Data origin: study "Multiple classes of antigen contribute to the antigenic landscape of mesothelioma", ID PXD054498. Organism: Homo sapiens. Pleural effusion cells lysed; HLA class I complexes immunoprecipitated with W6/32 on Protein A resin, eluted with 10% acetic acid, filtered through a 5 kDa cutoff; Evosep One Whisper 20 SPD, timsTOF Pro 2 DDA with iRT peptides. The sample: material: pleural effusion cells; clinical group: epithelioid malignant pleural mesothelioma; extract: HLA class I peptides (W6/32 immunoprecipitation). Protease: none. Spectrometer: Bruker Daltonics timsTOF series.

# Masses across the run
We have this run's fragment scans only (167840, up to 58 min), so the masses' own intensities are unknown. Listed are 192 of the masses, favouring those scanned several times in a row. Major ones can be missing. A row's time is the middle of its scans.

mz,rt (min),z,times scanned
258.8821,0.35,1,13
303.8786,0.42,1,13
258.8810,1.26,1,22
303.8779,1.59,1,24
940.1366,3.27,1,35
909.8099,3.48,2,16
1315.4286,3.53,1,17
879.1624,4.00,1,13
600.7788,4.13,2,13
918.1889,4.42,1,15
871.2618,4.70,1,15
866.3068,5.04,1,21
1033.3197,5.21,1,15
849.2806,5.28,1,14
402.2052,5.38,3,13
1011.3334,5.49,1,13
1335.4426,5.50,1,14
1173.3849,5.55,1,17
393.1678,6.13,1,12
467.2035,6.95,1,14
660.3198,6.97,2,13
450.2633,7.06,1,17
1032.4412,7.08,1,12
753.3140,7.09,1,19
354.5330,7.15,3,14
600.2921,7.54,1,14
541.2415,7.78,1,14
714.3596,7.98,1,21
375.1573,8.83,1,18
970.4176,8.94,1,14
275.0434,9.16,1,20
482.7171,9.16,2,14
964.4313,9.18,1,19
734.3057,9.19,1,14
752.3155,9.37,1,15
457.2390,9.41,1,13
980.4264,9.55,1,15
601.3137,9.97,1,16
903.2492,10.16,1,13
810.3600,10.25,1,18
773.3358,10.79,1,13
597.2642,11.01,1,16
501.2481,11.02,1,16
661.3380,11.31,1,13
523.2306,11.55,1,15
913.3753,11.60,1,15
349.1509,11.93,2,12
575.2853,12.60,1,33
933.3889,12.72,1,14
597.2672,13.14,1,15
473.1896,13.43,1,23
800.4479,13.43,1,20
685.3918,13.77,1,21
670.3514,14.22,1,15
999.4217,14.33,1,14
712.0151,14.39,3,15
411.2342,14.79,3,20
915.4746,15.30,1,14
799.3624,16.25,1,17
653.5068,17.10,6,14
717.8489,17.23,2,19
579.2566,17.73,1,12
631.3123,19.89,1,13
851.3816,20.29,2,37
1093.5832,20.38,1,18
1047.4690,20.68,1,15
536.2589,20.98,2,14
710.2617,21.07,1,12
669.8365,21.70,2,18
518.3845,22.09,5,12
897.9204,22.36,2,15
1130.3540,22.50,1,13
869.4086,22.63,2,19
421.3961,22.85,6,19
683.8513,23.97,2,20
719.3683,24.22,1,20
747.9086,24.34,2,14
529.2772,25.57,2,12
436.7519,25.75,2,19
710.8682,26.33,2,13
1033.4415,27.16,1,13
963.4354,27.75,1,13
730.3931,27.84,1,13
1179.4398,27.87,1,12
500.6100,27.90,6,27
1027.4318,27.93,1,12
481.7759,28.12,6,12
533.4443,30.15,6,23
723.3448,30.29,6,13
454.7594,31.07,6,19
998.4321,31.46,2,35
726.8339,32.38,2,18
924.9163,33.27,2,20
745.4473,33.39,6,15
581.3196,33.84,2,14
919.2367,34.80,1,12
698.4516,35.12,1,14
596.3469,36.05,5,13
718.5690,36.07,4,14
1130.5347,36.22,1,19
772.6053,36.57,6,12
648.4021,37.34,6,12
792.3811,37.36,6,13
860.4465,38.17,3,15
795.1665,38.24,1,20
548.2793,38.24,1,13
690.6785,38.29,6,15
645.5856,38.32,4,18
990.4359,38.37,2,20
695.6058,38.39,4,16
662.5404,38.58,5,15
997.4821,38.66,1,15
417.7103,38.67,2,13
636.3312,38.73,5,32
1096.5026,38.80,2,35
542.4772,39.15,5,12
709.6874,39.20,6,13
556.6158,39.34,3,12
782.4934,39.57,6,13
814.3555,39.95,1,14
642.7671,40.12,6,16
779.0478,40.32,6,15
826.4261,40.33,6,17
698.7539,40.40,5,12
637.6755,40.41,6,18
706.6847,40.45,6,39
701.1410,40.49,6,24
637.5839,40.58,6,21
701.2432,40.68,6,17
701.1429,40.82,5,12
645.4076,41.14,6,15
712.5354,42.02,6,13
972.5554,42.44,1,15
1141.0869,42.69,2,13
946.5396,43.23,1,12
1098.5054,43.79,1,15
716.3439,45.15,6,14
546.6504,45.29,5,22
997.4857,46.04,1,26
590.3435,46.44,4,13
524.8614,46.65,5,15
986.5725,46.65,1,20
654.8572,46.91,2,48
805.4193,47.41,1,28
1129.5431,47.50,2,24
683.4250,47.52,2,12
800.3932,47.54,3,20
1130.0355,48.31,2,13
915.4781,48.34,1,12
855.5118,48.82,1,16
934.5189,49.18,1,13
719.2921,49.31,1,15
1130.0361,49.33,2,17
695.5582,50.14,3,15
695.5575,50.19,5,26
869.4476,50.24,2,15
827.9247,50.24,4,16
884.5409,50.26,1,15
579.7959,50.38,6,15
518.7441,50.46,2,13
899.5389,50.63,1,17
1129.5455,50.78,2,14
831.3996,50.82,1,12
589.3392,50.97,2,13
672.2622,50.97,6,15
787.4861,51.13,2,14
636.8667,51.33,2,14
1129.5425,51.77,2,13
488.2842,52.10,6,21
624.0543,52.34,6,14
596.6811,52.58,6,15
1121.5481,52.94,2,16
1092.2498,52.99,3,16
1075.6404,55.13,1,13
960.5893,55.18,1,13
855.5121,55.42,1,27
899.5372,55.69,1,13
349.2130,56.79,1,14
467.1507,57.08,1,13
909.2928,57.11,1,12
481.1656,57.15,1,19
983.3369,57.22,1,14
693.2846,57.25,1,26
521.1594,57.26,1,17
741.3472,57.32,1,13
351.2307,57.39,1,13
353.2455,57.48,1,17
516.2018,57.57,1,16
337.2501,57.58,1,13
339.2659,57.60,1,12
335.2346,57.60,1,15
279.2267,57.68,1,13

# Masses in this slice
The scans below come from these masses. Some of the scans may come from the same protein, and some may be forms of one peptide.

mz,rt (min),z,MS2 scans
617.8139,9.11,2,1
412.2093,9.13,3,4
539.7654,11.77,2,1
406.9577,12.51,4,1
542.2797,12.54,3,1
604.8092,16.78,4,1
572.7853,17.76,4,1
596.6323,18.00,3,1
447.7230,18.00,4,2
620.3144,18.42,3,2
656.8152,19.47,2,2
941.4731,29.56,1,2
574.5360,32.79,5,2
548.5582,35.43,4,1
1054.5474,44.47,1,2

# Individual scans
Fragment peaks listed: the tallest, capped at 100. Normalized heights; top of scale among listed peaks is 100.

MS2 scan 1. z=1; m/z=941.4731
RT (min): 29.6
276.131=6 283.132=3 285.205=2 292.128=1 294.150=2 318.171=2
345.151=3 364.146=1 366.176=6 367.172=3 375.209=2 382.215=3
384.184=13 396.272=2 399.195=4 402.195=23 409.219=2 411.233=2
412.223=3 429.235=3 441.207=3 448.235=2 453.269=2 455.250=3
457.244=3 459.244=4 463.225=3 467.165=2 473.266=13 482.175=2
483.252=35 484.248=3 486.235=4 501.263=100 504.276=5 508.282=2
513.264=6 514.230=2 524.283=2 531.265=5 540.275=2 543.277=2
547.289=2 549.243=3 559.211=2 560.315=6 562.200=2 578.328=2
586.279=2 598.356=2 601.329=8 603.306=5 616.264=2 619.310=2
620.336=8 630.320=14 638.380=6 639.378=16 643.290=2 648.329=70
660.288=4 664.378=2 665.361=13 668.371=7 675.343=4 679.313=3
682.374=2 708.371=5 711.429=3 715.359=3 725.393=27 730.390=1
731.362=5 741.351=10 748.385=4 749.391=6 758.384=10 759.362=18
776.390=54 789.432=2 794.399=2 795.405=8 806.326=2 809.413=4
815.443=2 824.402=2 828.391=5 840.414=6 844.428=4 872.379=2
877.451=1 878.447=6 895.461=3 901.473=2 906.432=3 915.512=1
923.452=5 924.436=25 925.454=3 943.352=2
Annotated peaks:
* 441.21 = y3 +FQF
* 540.28 = y4 +V
* 668.37 = y5 +K
* 725.39 = y6 +G
* 840.41 = y7 +D
* 402.20 = b4
* 501.26 = b5 +V
* 648.33 = b6 +F
* 776.39 = b7 +Q
* 276.13 = y2-18
* 708.37 = y6-17
* 384.18 = b4-18
* 483.25 = b5-18
* 630.32 = b6-18
* 758.38 = b7-18
* 759.36 = b7-17
* 473.27 = a5
* 620.34 = a6
* 748.39 = a7
* 923.45 = precursor-18
* 924.44 = precursor-17
* 484.25 = b5-18 isotope
* 925.45 = precursor-17 isotope
Peptide call: TDGKVFQF
Probability correct: 0.99
Alternatives: nothing close

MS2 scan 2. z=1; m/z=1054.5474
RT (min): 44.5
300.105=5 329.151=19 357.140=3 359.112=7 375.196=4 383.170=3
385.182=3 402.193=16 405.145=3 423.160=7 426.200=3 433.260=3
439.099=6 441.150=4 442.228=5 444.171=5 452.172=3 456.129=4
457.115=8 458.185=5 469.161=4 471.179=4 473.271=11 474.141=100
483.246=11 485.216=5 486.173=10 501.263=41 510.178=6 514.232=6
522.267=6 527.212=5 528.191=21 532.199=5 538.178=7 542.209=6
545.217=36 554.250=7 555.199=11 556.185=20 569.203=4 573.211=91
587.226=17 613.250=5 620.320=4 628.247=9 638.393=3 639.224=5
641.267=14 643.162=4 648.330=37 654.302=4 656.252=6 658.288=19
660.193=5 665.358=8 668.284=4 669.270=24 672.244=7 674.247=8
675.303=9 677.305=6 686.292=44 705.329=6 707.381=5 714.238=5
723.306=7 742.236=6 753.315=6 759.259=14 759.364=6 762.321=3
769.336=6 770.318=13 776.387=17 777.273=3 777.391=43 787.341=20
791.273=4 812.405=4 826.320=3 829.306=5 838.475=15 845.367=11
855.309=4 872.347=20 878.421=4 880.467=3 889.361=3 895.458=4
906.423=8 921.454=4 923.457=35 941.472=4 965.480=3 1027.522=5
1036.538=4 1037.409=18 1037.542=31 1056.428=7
Relative to scan 1, the neutral mass is about 113.07 Da heavier. The peaks in common include scan 1's b4, b5, b6 and b7. Moved by the same mass: scan 1's y6 to 838.48 (y7 here).
Annotated peaks:
* 838.48 = y7
* 402.19 = b4
* 501.26 = b5 +V
* 648.33 = b6 +F
* 776.39 = b7 +Q
* 923.46 = b8 +F
* 759.36 = b7-17
* 906.42 = b8-17
* 473.27 = a5
* 895.46 = a8
* 1036.54 = precursor-18
Peptide call: TDGKVFQFL
Probability correct: 0.99
Alternatives: nothing close
Further peaks fit a co-eluting peptide: DENDVITCF, charge 1, m/z 1055.43; its peaks: b3 359.11, b4 474.14, b5 573.21, b6 686.29, b7 787.34

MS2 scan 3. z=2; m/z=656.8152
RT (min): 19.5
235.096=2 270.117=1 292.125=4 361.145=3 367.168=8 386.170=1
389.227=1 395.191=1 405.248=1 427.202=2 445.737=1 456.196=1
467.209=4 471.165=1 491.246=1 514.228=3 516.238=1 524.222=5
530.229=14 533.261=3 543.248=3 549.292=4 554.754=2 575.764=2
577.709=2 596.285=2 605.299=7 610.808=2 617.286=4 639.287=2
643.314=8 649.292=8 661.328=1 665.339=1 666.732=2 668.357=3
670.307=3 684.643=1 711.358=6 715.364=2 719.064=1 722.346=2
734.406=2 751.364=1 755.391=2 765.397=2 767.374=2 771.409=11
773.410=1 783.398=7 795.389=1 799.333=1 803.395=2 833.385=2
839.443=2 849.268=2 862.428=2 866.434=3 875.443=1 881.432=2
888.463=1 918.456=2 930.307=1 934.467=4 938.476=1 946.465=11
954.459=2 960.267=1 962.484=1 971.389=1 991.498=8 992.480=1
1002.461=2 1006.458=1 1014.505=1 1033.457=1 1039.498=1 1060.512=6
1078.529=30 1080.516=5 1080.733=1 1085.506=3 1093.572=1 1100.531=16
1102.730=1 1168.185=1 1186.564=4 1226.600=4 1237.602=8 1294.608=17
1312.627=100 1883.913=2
Annotated peaks:
* 270.12 = y3 +GHG
* 367.17 = y4 +P
* 530.23 = y5 +Y
* 643.31 = y6 +I
* 771.41 = y7 +K
* 934.47 = y8 +Y
* 991.50 = y9 +G
* 1078.53 = y10 +S
* 670.31 = b6
* 783.40 = b7 +I
* 946.47 = b8 +Y
* 1100.53 = b10 +PG
* 1237.60 = b11 +H
* 1060.51 = y10-18
* 361.15 = b4-18
* 765.40 = b7-18
* 755.39 = a7
* 918.46 = a8
* 1312.63 = precursor
* 292.13 = internal FSG
* 405.25 = internal YKI
Peptide call: SFSGYKIYPGHG
Probability correct: 0.99
Alternatives: nothing close

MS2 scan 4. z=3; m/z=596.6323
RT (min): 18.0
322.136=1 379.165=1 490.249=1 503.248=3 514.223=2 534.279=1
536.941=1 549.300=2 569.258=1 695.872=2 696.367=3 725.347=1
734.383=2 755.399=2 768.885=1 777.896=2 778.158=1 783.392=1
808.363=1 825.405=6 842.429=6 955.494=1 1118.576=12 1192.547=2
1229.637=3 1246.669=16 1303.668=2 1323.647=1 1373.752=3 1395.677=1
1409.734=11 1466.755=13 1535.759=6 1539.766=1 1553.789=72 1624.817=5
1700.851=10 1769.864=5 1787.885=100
Relative to scan 3, this peptide measures about 475.26 Da heavier. Shared peaks include scan 3's b7. Moved by the same mass: that scan's y4 to 842.43 (y7 here), y6 to 1118.58 (y9 here), y7 to 1246.67 (y10 here), y8 to 1409.73 (y11 here), y9 to 1466.76 (y12 here).
Annotated peaks:
* 842.43 = y7
* 503.25 = y8^2+ +Y
* 1118.58 = y9 +I
* 1246.67 = y10 +K
* 1409.73 = y11 +Y
* 1466.76 = y12 +G
* 1553.79 = y13 +S
* 1700.85 = y14 +F
* 322.14 = b3 +SFS
* 783.39 = b7
* 534.28 = y4-17
* 825.41 = y7-17
* 1229.64 = y10-17
* 1535.76 = y13-18
* 768.89 = y13-17^2+
* 755.40 = a7
* 1787.89 = precursor
Peptide call: SFSGYKIYPGHGRRY
Probability correct: 0.99
Alternatives: nothing close

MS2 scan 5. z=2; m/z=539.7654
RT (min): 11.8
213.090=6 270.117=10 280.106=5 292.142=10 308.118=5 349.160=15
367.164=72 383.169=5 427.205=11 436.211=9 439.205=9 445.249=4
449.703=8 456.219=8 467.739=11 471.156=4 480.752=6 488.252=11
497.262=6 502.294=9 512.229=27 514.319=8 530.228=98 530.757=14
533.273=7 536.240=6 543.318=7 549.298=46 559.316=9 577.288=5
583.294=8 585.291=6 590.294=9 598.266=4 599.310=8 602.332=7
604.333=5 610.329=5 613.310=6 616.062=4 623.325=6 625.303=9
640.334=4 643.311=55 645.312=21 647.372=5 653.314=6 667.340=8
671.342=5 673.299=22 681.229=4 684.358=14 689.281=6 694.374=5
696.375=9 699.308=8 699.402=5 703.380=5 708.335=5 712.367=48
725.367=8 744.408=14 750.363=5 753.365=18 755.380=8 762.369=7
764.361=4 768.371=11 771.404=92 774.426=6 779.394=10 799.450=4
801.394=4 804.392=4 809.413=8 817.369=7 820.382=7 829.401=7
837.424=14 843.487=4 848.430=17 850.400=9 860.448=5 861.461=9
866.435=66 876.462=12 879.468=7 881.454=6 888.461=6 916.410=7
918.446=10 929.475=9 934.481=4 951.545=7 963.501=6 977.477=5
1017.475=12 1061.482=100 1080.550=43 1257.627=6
Against scan 3, the neutral mass is about 234.10 Da lighter. Shared peaks include that scan's y3, y4, y5, y6, y7 and y8. Moved by the same mass: that scan's b6 to 436.21 (b4 here), b7 to 549.30 (b5 here), b8 to 712.37 (b6 here), b10 to 866.44 (b8 here).
Annotated peaks:
* 213.09 = y2 +HG
* 270.12 = y3 +G
* 367.16 = y4 +P
* 530.23 = y5 +Y
* 643.31 = y6 +I
* 771.40 = y7 +K
* 934.48 = y8 +Y
* 467.74 = y8^2+
* 308.12 = b3 +SGY
* 436.21 = b4 +K
* 549.30 = b5 +I
* 712.37 = b6 +Y
* 809.41 = b7 +P
* 866.44 = b8 +G
* 349.16 = y4-18
* 848.43 = b8-18
* 684.36 = a6
* 530.76 = precursor-18^2+
* 292.14 = internal PGH
* 502.29 = internal KIYP
Peptide call: SGYKIYPGHG
Probability correct: 0.99
Alternatives: nothing close

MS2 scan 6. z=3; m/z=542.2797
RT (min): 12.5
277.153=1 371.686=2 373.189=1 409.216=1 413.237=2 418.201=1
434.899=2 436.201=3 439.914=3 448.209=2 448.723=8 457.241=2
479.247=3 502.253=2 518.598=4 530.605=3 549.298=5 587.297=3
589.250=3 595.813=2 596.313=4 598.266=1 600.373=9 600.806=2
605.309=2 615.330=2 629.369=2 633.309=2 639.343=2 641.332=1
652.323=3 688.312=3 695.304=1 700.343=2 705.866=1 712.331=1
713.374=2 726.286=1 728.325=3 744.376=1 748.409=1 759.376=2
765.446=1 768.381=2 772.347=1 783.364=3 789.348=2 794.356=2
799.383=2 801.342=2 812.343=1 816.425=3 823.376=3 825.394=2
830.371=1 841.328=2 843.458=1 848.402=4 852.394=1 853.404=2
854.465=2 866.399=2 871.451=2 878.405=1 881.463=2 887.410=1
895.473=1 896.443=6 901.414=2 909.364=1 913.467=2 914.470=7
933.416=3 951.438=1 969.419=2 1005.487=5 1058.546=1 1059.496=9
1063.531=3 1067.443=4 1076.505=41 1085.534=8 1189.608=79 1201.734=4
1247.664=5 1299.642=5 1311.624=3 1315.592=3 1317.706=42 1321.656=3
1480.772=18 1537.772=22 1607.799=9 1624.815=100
Relative to scan 5, the neutral mass is about 546.30 Da heavier. Shared peaks include that scan's b4 and b5. Moved by the same mass: scan 5's y2 to 759.38 (y6 here), y3 to 816.43 (y7 here), y4 to 913.47 (y8 here), y5 to 1076.51 (y9 here), y6 to 1189.61 (y10 here).
Annotated peaks:
* 409.22 = y3 +RYA
* 759.38 = y6 +HGR
* 816.43 = y7 +G
* 913.47 = y8 +P
* 457.24 = y8^2+
* 1076.51 = y9 +Y
* 1189.61 = y10 +I
* 1317.71 = y11 +K
* 439.91 = y11^3+
* 1480.77 = y12 +Y
* 1537.77 = y13 +G
* 436.20 = b4
* 549.30 = b5 +I
* 866.40 = b8 +YPG
* 502.25 = b9^2+ +H
* 768.38 = b13^2+
* 605.31 = y5-17
* 371.69 = y6-17^2+
* 799.38 = y7-17
* 896.44 = y8-17
* 448.72 = y8-17^2+
* 1059.50 = y9-17
* 418.20 = b4-18
* 848.40 = b8-18
* 1624.82 = precursor
* 277.15 = internal IY
Peptide call: SGYKIYPGHGRRYA
Probability correct: 0.99
Alternatives: nothing close

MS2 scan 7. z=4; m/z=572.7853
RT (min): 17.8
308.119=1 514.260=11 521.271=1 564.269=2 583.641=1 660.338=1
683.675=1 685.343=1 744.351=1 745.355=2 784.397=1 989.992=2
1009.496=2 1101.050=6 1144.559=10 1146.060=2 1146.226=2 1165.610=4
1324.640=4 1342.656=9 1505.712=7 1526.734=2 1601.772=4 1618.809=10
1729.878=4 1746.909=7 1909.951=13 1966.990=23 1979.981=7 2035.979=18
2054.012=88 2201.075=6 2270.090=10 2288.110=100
Compared with scan 4, this peptide measures about 500.24 Da heavier. Shifted by that mass: scan 4's y7 to 1342.66 (y12 here), y9 to 1618.81 (y14 here), y10 to 1746.91 (y15 here), y11 to 1909.95 (y16 here), y12 to 1966.99 (y17 here).
Annotated peaks:
* 1342.66 = y12
* 1505.71 = y13 +Y
* 1618.81 = y14 +I
* 1746.91 = y15 +K
* 1909.95 = y16 +Y
* 1966.99 = y17 +G
* 2054.01 = y18 +S
* 685.34 = y18^3+
* 514.26 = y18^4+
* 2201.08 = y19 +F
* 1101.05 = y19^2+
* 1324.64 = y12-18
* 744.35 = y13-18^2+
* 1601.77 = y14-17
* 1729.88 = y15-17
* 2035.98 = y18-18
* 1979.98 = b17-17
* 989.99 = b17-18^2+
* 1144.56 = precursor^2+
* 2288.11 = precursor
* 308.12 = internal SGY
Peptide call: SFSGYKIYPGHGRRYARTDG
Probability correct: 0.90
Alternatives: nothing close

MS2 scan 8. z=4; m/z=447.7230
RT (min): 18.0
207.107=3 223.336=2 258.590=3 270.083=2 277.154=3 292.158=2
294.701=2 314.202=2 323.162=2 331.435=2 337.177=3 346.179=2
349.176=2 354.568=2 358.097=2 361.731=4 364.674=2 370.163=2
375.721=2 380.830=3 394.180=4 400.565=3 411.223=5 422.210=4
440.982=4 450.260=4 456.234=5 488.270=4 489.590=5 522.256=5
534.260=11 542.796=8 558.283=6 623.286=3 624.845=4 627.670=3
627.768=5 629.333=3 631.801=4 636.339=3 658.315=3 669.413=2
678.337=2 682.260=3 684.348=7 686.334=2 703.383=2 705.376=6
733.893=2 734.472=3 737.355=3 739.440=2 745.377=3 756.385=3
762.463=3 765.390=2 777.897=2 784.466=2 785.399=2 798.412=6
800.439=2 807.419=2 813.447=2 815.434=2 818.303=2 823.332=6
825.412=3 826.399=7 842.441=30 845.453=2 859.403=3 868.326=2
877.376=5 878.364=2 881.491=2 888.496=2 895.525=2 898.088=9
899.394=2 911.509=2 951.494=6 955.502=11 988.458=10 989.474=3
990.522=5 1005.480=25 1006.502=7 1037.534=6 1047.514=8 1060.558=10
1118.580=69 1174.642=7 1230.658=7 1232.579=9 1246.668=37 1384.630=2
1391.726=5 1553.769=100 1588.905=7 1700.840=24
Same neutral mass as scan 4, at another charge and at about the same time. Shared peaks include scan 4's y7, y9, y10, y13 and y14.
Annotated peaks:
* 745.38 = y6
* 842.44 = y7 +P
* 1005.48 = y8 +Y
* 1118.58 = y9 +I
* 1246.67 = y10 +K
* 705.38 = y11^2+ +Y
* 733.89 = y12^2+ +G
* 489.59 = y12^3+
* 1553.77 = y13 +S
* 1700.84 = y14 +F
* 522.26 = b9^2+
* 534.26 = y4-17
* 364.67 = y6-17^2+
* 825.41 = y7-17
* 988.46 = y8-17
* 765.39 = b7-18
* 207.11 = a2
* 277.15 = internal IY
* 292.16 = internal YK
* 989.47 = y8-17 isotope
Peptide call: SFSGYKIYPGHGRRY
Probability correct: 0.99
Alternatives: nothing close

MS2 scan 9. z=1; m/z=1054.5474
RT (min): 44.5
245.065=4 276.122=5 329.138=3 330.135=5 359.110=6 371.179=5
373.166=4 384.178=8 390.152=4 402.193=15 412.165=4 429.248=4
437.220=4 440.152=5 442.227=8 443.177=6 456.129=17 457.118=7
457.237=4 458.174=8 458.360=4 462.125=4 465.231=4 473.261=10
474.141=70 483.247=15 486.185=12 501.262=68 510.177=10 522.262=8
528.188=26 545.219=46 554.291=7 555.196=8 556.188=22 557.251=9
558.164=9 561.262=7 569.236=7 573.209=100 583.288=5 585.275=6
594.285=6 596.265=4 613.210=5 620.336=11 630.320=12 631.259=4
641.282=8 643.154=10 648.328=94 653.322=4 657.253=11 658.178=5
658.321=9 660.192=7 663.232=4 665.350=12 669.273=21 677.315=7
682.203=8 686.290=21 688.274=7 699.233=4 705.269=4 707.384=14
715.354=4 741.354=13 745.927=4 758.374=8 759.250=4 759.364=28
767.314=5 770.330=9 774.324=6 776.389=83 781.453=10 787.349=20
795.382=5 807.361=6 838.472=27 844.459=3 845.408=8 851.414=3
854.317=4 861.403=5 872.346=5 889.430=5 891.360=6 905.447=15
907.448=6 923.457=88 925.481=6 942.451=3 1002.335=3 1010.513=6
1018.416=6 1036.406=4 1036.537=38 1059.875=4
Same precursor as scan 2 and at about the same time. Shared peaks include scan 2's b4, b5, b6, b7, b8 and y7.
Annotated peaks:
* 554.29 = y4
* 781.45 = y6 +KV
* 838.47 = y7 +G
* 402.19 = b4
* 501.26 = b5 +V
* 648.33 = b6 +F
* 776.39 = b7 +Q
* 923.46 = b8 +F
* 483.25 = b5-18
* 630.32 = b6-18
* 758.37 = b7-18
* 759.36 = b7-17
* 905.45 = b8-18
* 473.26 = a5
* 620.34 = a6
* 1036.54 = precursor-18
* 522.26 = internal VFQF
Peptide call: TDGKVFQFL
Probability correct: 0.99
Alternatives: nothing close
Further peaks fit a co-eluting peptide: DENDVITCF, charge 1, m/z 1055.43; its peaks: b3 359.11, b4 474.14, b5 573.21, b6 686.29, b7 787.35

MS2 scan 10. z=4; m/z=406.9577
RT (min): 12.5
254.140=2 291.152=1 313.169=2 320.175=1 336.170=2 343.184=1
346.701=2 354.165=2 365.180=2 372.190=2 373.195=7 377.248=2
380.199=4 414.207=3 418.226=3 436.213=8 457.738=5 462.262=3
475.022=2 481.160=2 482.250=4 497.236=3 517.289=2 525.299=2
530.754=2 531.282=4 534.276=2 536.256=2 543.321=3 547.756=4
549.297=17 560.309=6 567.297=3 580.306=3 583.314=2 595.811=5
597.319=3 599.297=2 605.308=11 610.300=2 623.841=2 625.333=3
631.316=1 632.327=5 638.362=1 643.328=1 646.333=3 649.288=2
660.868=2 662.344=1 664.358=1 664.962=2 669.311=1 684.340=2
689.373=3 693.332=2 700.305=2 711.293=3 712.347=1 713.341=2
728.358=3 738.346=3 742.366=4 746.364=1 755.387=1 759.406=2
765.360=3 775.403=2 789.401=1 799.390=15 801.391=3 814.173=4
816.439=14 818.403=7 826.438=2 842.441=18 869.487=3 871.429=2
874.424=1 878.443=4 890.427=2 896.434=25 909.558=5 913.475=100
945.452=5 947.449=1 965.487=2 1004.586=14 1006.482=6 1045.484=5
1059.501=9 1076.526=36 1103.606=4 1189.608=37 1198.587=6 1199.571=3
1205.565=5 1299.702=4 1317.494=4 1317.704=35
Same neutral mass as scan 6, in a different charge state and at about the same time. Shared peaks include scan 6's b5, y8, y9, y10 and y11.
Annotated peaks:
* 759.41 = y6
* 380.20 = y6^2+
* 913.48 = y8 +PG
* 1076.53 = y9 +Y
* 1189.61 = y10 +I
* 1317.70 = y11 +K
* 436.21 = b4
* 549.30 = b5 +I
* 712.35 = b6 +Y
* 530.75 = b10^2+
* 354.17 = b10^3+
* 605.31 = y5-17
* 742.37 = y6-17
* 799.39 = y7-17
* 896.43 = y8-17
* 1059.50 = y9-17
* 531.28 = b5-18
* 1198.59 = b11-18
* 1199.57 = b11-17
* 462.26 = internal GYKI
Peptide call: SGYKIYPGHGRRYA
Probability correct: 0.99
Alternatives: nothing close

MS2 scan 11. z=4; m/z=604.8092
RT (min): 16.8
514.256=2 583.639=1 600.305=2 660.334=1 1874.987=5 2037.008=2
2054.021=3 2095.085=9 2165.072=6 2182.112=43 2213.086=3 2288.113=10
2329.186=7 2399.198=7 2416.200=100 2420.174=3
Compared with scan 7, the neutral mass is about 128.10 Da heavier. Shifted by that mass: scan 7's y15 to 1874.99 (y16 here), y17 to 2095.09 (y18 here), y18 to 2182.11 (y19 here), y19 to 2329.19 (y20 here).
Annotated peaks:
* 1874.99 = y16
* 2095.09 = y18 +GY
* 2182.11 = y19 +S
* 2329.19 = y20 +F
* 2213.09 = b19
* 2165.07 = y19-17
* 600.31 = precursor-18^4+
* 2416.20 = precursor
Peptide call: SFSGYKIYPGHGRRYARTDGK
Probability correct: 0.90
Alternatives: nothing close

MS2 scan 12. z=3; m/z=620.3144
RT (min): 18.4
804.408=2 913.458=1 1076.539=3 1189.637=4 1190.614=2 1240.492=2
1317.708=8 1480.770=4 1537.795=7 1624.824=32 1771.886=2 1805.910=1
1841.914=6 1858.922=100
Compared with scan 4, the neutral mass is about 71.05 Da heavier. Shifted by that mass: scan 4's y7 to 913.46 (y8 here), y10 to 1317.71 (y11 here), y11 to 1480.77 (y12 here), y12 to 1537.80 (y13 here), y13 to 1624.82 (y14 here).
Annotated peaks:
* 913.46 = y8
* 1076.54 = y9 +Y
* 1317.71 = y11 +KI
* 1480.77 = y12 +Y
* 1537.80 = y13 +G
* 1624.82 = y14 +S
* 1771.89 = y15 +F
* 804.41 = y14-17^2+
* 1858.92 = precursor
Peptide call: SFSGYKIYPGHGRRYA
Probability correct: 0.99
Alternatives: nothing close

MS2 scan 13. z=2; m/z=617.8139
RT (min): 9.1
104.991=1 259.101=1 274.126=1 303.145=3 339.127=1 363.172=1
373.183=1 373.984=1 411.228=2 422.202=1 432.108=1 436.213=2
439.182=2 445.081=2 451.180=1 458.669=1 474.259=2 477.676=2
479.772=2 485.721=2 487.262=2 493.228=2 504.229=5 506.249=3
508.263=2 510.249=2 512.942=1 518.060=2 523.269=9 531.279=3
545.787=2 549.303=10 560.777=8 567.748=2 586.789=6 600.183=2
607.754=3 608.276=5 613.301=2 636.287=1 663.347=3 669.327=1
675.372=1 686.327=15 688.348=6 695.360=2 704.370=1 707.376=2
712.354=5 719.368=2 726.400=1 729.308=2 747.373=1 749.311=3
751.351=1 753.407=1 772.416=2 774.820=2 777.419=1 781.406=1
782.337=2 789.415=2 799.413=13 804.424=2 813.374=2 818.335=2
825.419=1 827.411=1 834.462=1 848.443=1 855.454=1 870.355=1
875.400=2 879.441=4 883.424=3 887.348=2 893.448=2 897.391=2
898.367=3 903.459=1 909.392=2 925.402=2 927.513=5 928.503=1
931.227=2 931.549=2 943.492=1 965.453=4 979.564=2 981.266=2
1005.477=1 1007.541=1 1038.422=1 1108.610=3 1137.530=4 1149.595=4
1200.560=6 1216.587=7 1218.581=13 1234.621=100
Compared with scan 5, this peptide measures about 156.10 Da heavier. The peaks in common include scan 5's b4, b5 and b6. Shifted by that mass, divided by the ion's charge: scan 5's y4 to 523.27 (y5 here), y5 to 686.33 (y6 here), y6 to 799.41 (y7 here), y7 to 927.51 (y8 here), y8^2+ to 545.79 (y9^2+ here).
Annotated peaks:
* 523.27 = y5
* 686.33 = y6 +Y
* 799.41 = y7 +I
* 927.51 = y8 +K
* 545.79 = y9^2+ +Y
* 436.21 = b4
* 549.30 = b5 +I
* 712.35 = b6 +Y
* 506.25 = y5-17
* 531.28 = b5-18
* 1234.62 = precursor
* 928.50 = y8 isotope
Peptide call: SGYKIYPGHGR
Probability correct: 0.99
Alternatives: nothing close

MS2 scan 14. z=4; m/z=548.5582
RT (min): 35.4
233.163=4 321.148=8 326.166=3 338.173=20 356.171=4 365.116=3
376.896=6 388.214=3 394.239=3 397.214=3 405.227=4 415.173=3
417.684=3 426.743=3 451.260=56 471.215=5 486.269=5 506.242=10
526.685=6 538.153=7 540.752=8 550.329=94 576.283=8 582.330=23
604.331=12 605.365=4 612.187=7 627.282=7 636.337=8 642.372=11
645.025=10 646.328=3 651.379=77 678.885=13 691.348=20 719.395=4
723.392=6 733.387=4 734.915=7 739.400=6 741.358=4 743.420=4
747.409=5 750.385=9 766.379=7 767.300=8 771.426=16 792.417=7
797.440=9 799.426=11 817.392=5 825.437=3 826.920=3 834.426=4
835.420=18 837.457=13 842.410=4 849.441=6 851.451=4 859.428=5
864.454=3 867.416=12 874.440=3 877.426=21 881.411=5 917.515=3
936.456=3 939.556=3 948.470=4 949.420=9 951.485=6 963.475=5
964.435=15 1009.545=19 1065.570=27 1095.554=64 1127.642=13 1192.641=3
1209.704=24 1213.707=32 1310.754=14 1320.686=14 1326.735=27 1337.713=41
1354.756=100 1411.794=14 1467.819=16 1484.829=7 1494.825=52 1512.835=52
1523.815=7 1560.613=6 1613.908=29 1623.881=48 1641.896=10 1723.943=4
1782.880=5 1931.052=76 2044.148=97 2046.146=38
Annotated peaks:
* 338.17 = y2 +YR
* 451.26 = y3 +L
* 550.33 = y4 +V
* 651.38 = y5 +T
* 837.46 = y6 +W
* 951.49 = y7 +N
* 1192.64 = y9 +QI
* 723.39 = y11^2+ +PR
* 1931.05 = y15
* 2044.15 = y16 +L
* 1127.64 = b9
* 1354.76 = b11 +IN
* 1641.90 = b13 +WT
* 321.15 = y2-17
* 771.43 = y12-18^2+
* 849.44 = y13-18^2+
* 825.44 = b7-18
* 1337.71 = b11-17
* 1523.82 = b12-17
* 1623.88 = b13-18
* 1723.94 = b14-17
* 233.16 = a2
* 486.27 = internal SKRN
Peptide call: FLSKRNPRQINWTVLYR
Probability correct: 0.99
Alternatives: nothing close

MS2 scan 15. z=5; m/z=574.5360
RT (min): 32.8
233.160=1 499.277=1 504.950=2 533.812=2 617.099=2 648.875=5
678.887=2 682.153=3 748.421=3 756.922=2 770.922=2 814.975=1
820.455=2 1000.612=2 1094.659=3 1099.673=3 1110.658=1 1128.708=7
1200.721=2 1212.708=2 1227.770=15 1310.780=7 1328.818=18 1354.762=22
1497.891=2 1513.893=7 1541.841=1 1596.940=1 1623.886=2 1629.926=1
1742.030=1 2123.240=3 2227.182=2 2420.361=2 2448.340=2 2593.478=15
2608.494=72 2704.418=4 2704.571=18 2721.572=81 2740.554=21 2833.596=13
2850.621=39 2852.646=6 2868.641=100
Against scan 14, the neutral mass is about 677.44 Da heavier. Recurring here: scan 14's b11. Moved by the same mass: scan 14's y3 to 1128.71 (y8 here), y4 to 1227.77 (y9 here), y5 to 1328.82 (y10 here), y15 to 2608.49 (y20 here), y16 to 2721.57 (y21 here).
Annotated peaks:
* 1128.71 = y8
* 1227.77 = y9 +V
* 1328.82 = y10 +T
* 814.98 = y12^2+ +NW
* 1742.03 = y13 +I
* 2123.24 = y16 +PRQ
* 2608.49 = y20
* 2721.57 = y21 +L
* 1354.76 = b11
* 770.92 = b12^2+ +W
* 1497.89 = y11-17
* 1623.89 = b13-18
* 2704.57 = b21-18
* 233.16 = a2
* 2868.64 = precursor
Peptide call: FLSKRNPRQINWTVLYRRKHKK
Probability correct: 0.90
Alternatives: nothing close

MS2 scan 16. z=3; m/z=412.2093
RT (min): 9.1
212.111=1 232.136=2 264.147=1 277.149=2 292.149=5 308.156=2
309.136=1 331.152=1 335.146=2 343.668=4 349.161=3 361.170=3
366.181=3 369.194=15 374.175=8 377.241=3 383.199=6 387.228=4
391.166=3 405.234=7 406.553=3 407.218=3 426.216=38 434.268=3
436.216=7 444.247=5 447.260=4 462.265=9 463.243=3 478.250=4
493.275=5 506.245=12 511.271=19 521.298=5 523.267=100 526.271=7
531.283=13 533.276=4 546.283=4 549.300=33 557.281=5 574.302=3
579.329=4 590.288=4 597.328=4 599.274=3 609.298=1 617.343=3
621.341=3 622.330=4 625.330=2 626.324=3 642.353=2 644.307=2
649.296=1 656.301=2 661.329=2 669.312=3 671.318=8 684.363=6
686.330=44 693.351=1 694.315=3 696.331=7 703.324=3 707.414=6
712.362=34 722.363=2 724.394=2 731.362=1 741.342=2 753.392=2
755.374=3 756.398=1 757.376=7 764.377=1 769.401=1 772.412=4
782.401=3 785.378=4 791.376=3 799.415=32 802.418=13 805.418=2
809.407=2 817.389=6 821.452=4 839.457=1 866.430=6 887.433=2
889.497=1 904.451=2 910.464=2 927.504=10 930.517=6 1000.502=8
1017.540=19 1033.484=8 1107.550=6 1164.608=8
Same neutral mass as scan 13, at another charge and at about the same time. Recurring here: scan 13's b4, b5, b6, y5, y6, y7 and y8.
Annotated peaks:
* 232.14 = y2 +GR
* 369.19 = y3 +H
* 426.22 = y4 +G
* 523.27 = y5 +P
* 686.33 = y6 +Y
* 343.67 = y6^2+
* 799.42 = y7 +I
* 927.50 = y8 +K
* 574.30 = y10^2+ +GY
* 383.20 = y10^3+
* 436.22 = b4
* 549.30 = b5 +I
* 712.36 = b6 +Y
* 809.41 = b7 +P
* 866.43 = b8 +G
* 506.25 = y5-17
* 669.31 = y6-17
* 782.40 = y7-17
* 910.46 = y8-17
* 531.28 = b5-18
* 521.30 = a5
* 684.36 = a6
* 277.15 = internal IY
* 349.16 = internal PGHG
* 462.27 = internal GYKI
Peptide call: SGYKIYPGHGR
Probability correct: 0.99
Alternatives: nothing close

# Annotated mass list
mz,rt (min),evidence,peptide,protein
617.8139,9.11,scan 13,SGYKIYPGHGR,RPL24
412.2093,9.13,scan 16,SGYKIYPGHGR,RPL24
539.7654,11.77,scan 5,SGYKIYPGHG,RPL24
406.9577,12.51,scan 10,SGYKIYPGHGRRYA,RPL24
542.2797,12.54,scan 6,SGYKIYPGHGRRYA,RPL24
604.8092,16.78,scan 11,SFSGYKIYPGHGRRYARTDGK,RPL24
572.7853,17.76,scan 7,SFSGYKIYPGHGRRYARTDG,RPL24
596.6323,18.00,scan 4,SFSGYKIYPGHGRRY,RPL24
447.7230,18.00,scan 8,SFSGYKIYPGHGRRY,RPL24
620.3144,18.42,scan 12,SFSGYKIYPGHGRRYA,RPL24
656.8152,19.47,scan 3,SFSGYKIYPGHG,RPL24
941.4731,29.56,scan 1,TDGKVFQF,RPL24
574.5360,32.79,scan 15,FLSKRNPRQINWTVLYRRKHKK,RPL24
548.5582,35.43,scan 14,FLSKRNPRQINWTVLYR,RPL24
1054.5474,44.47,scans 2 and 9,TDGKVFQFL,RPL24

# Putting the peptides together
- Scans 1, 2, 3, 4, 5, 6, 7, 8, 9, 10, 11, 12, 13, 14, 15 and 16: 12 peptides of Large ribosomal subunit protein eL24 (RPL24, P83731). These scans cover residues 7-32 and 40-61 of its 157 residues.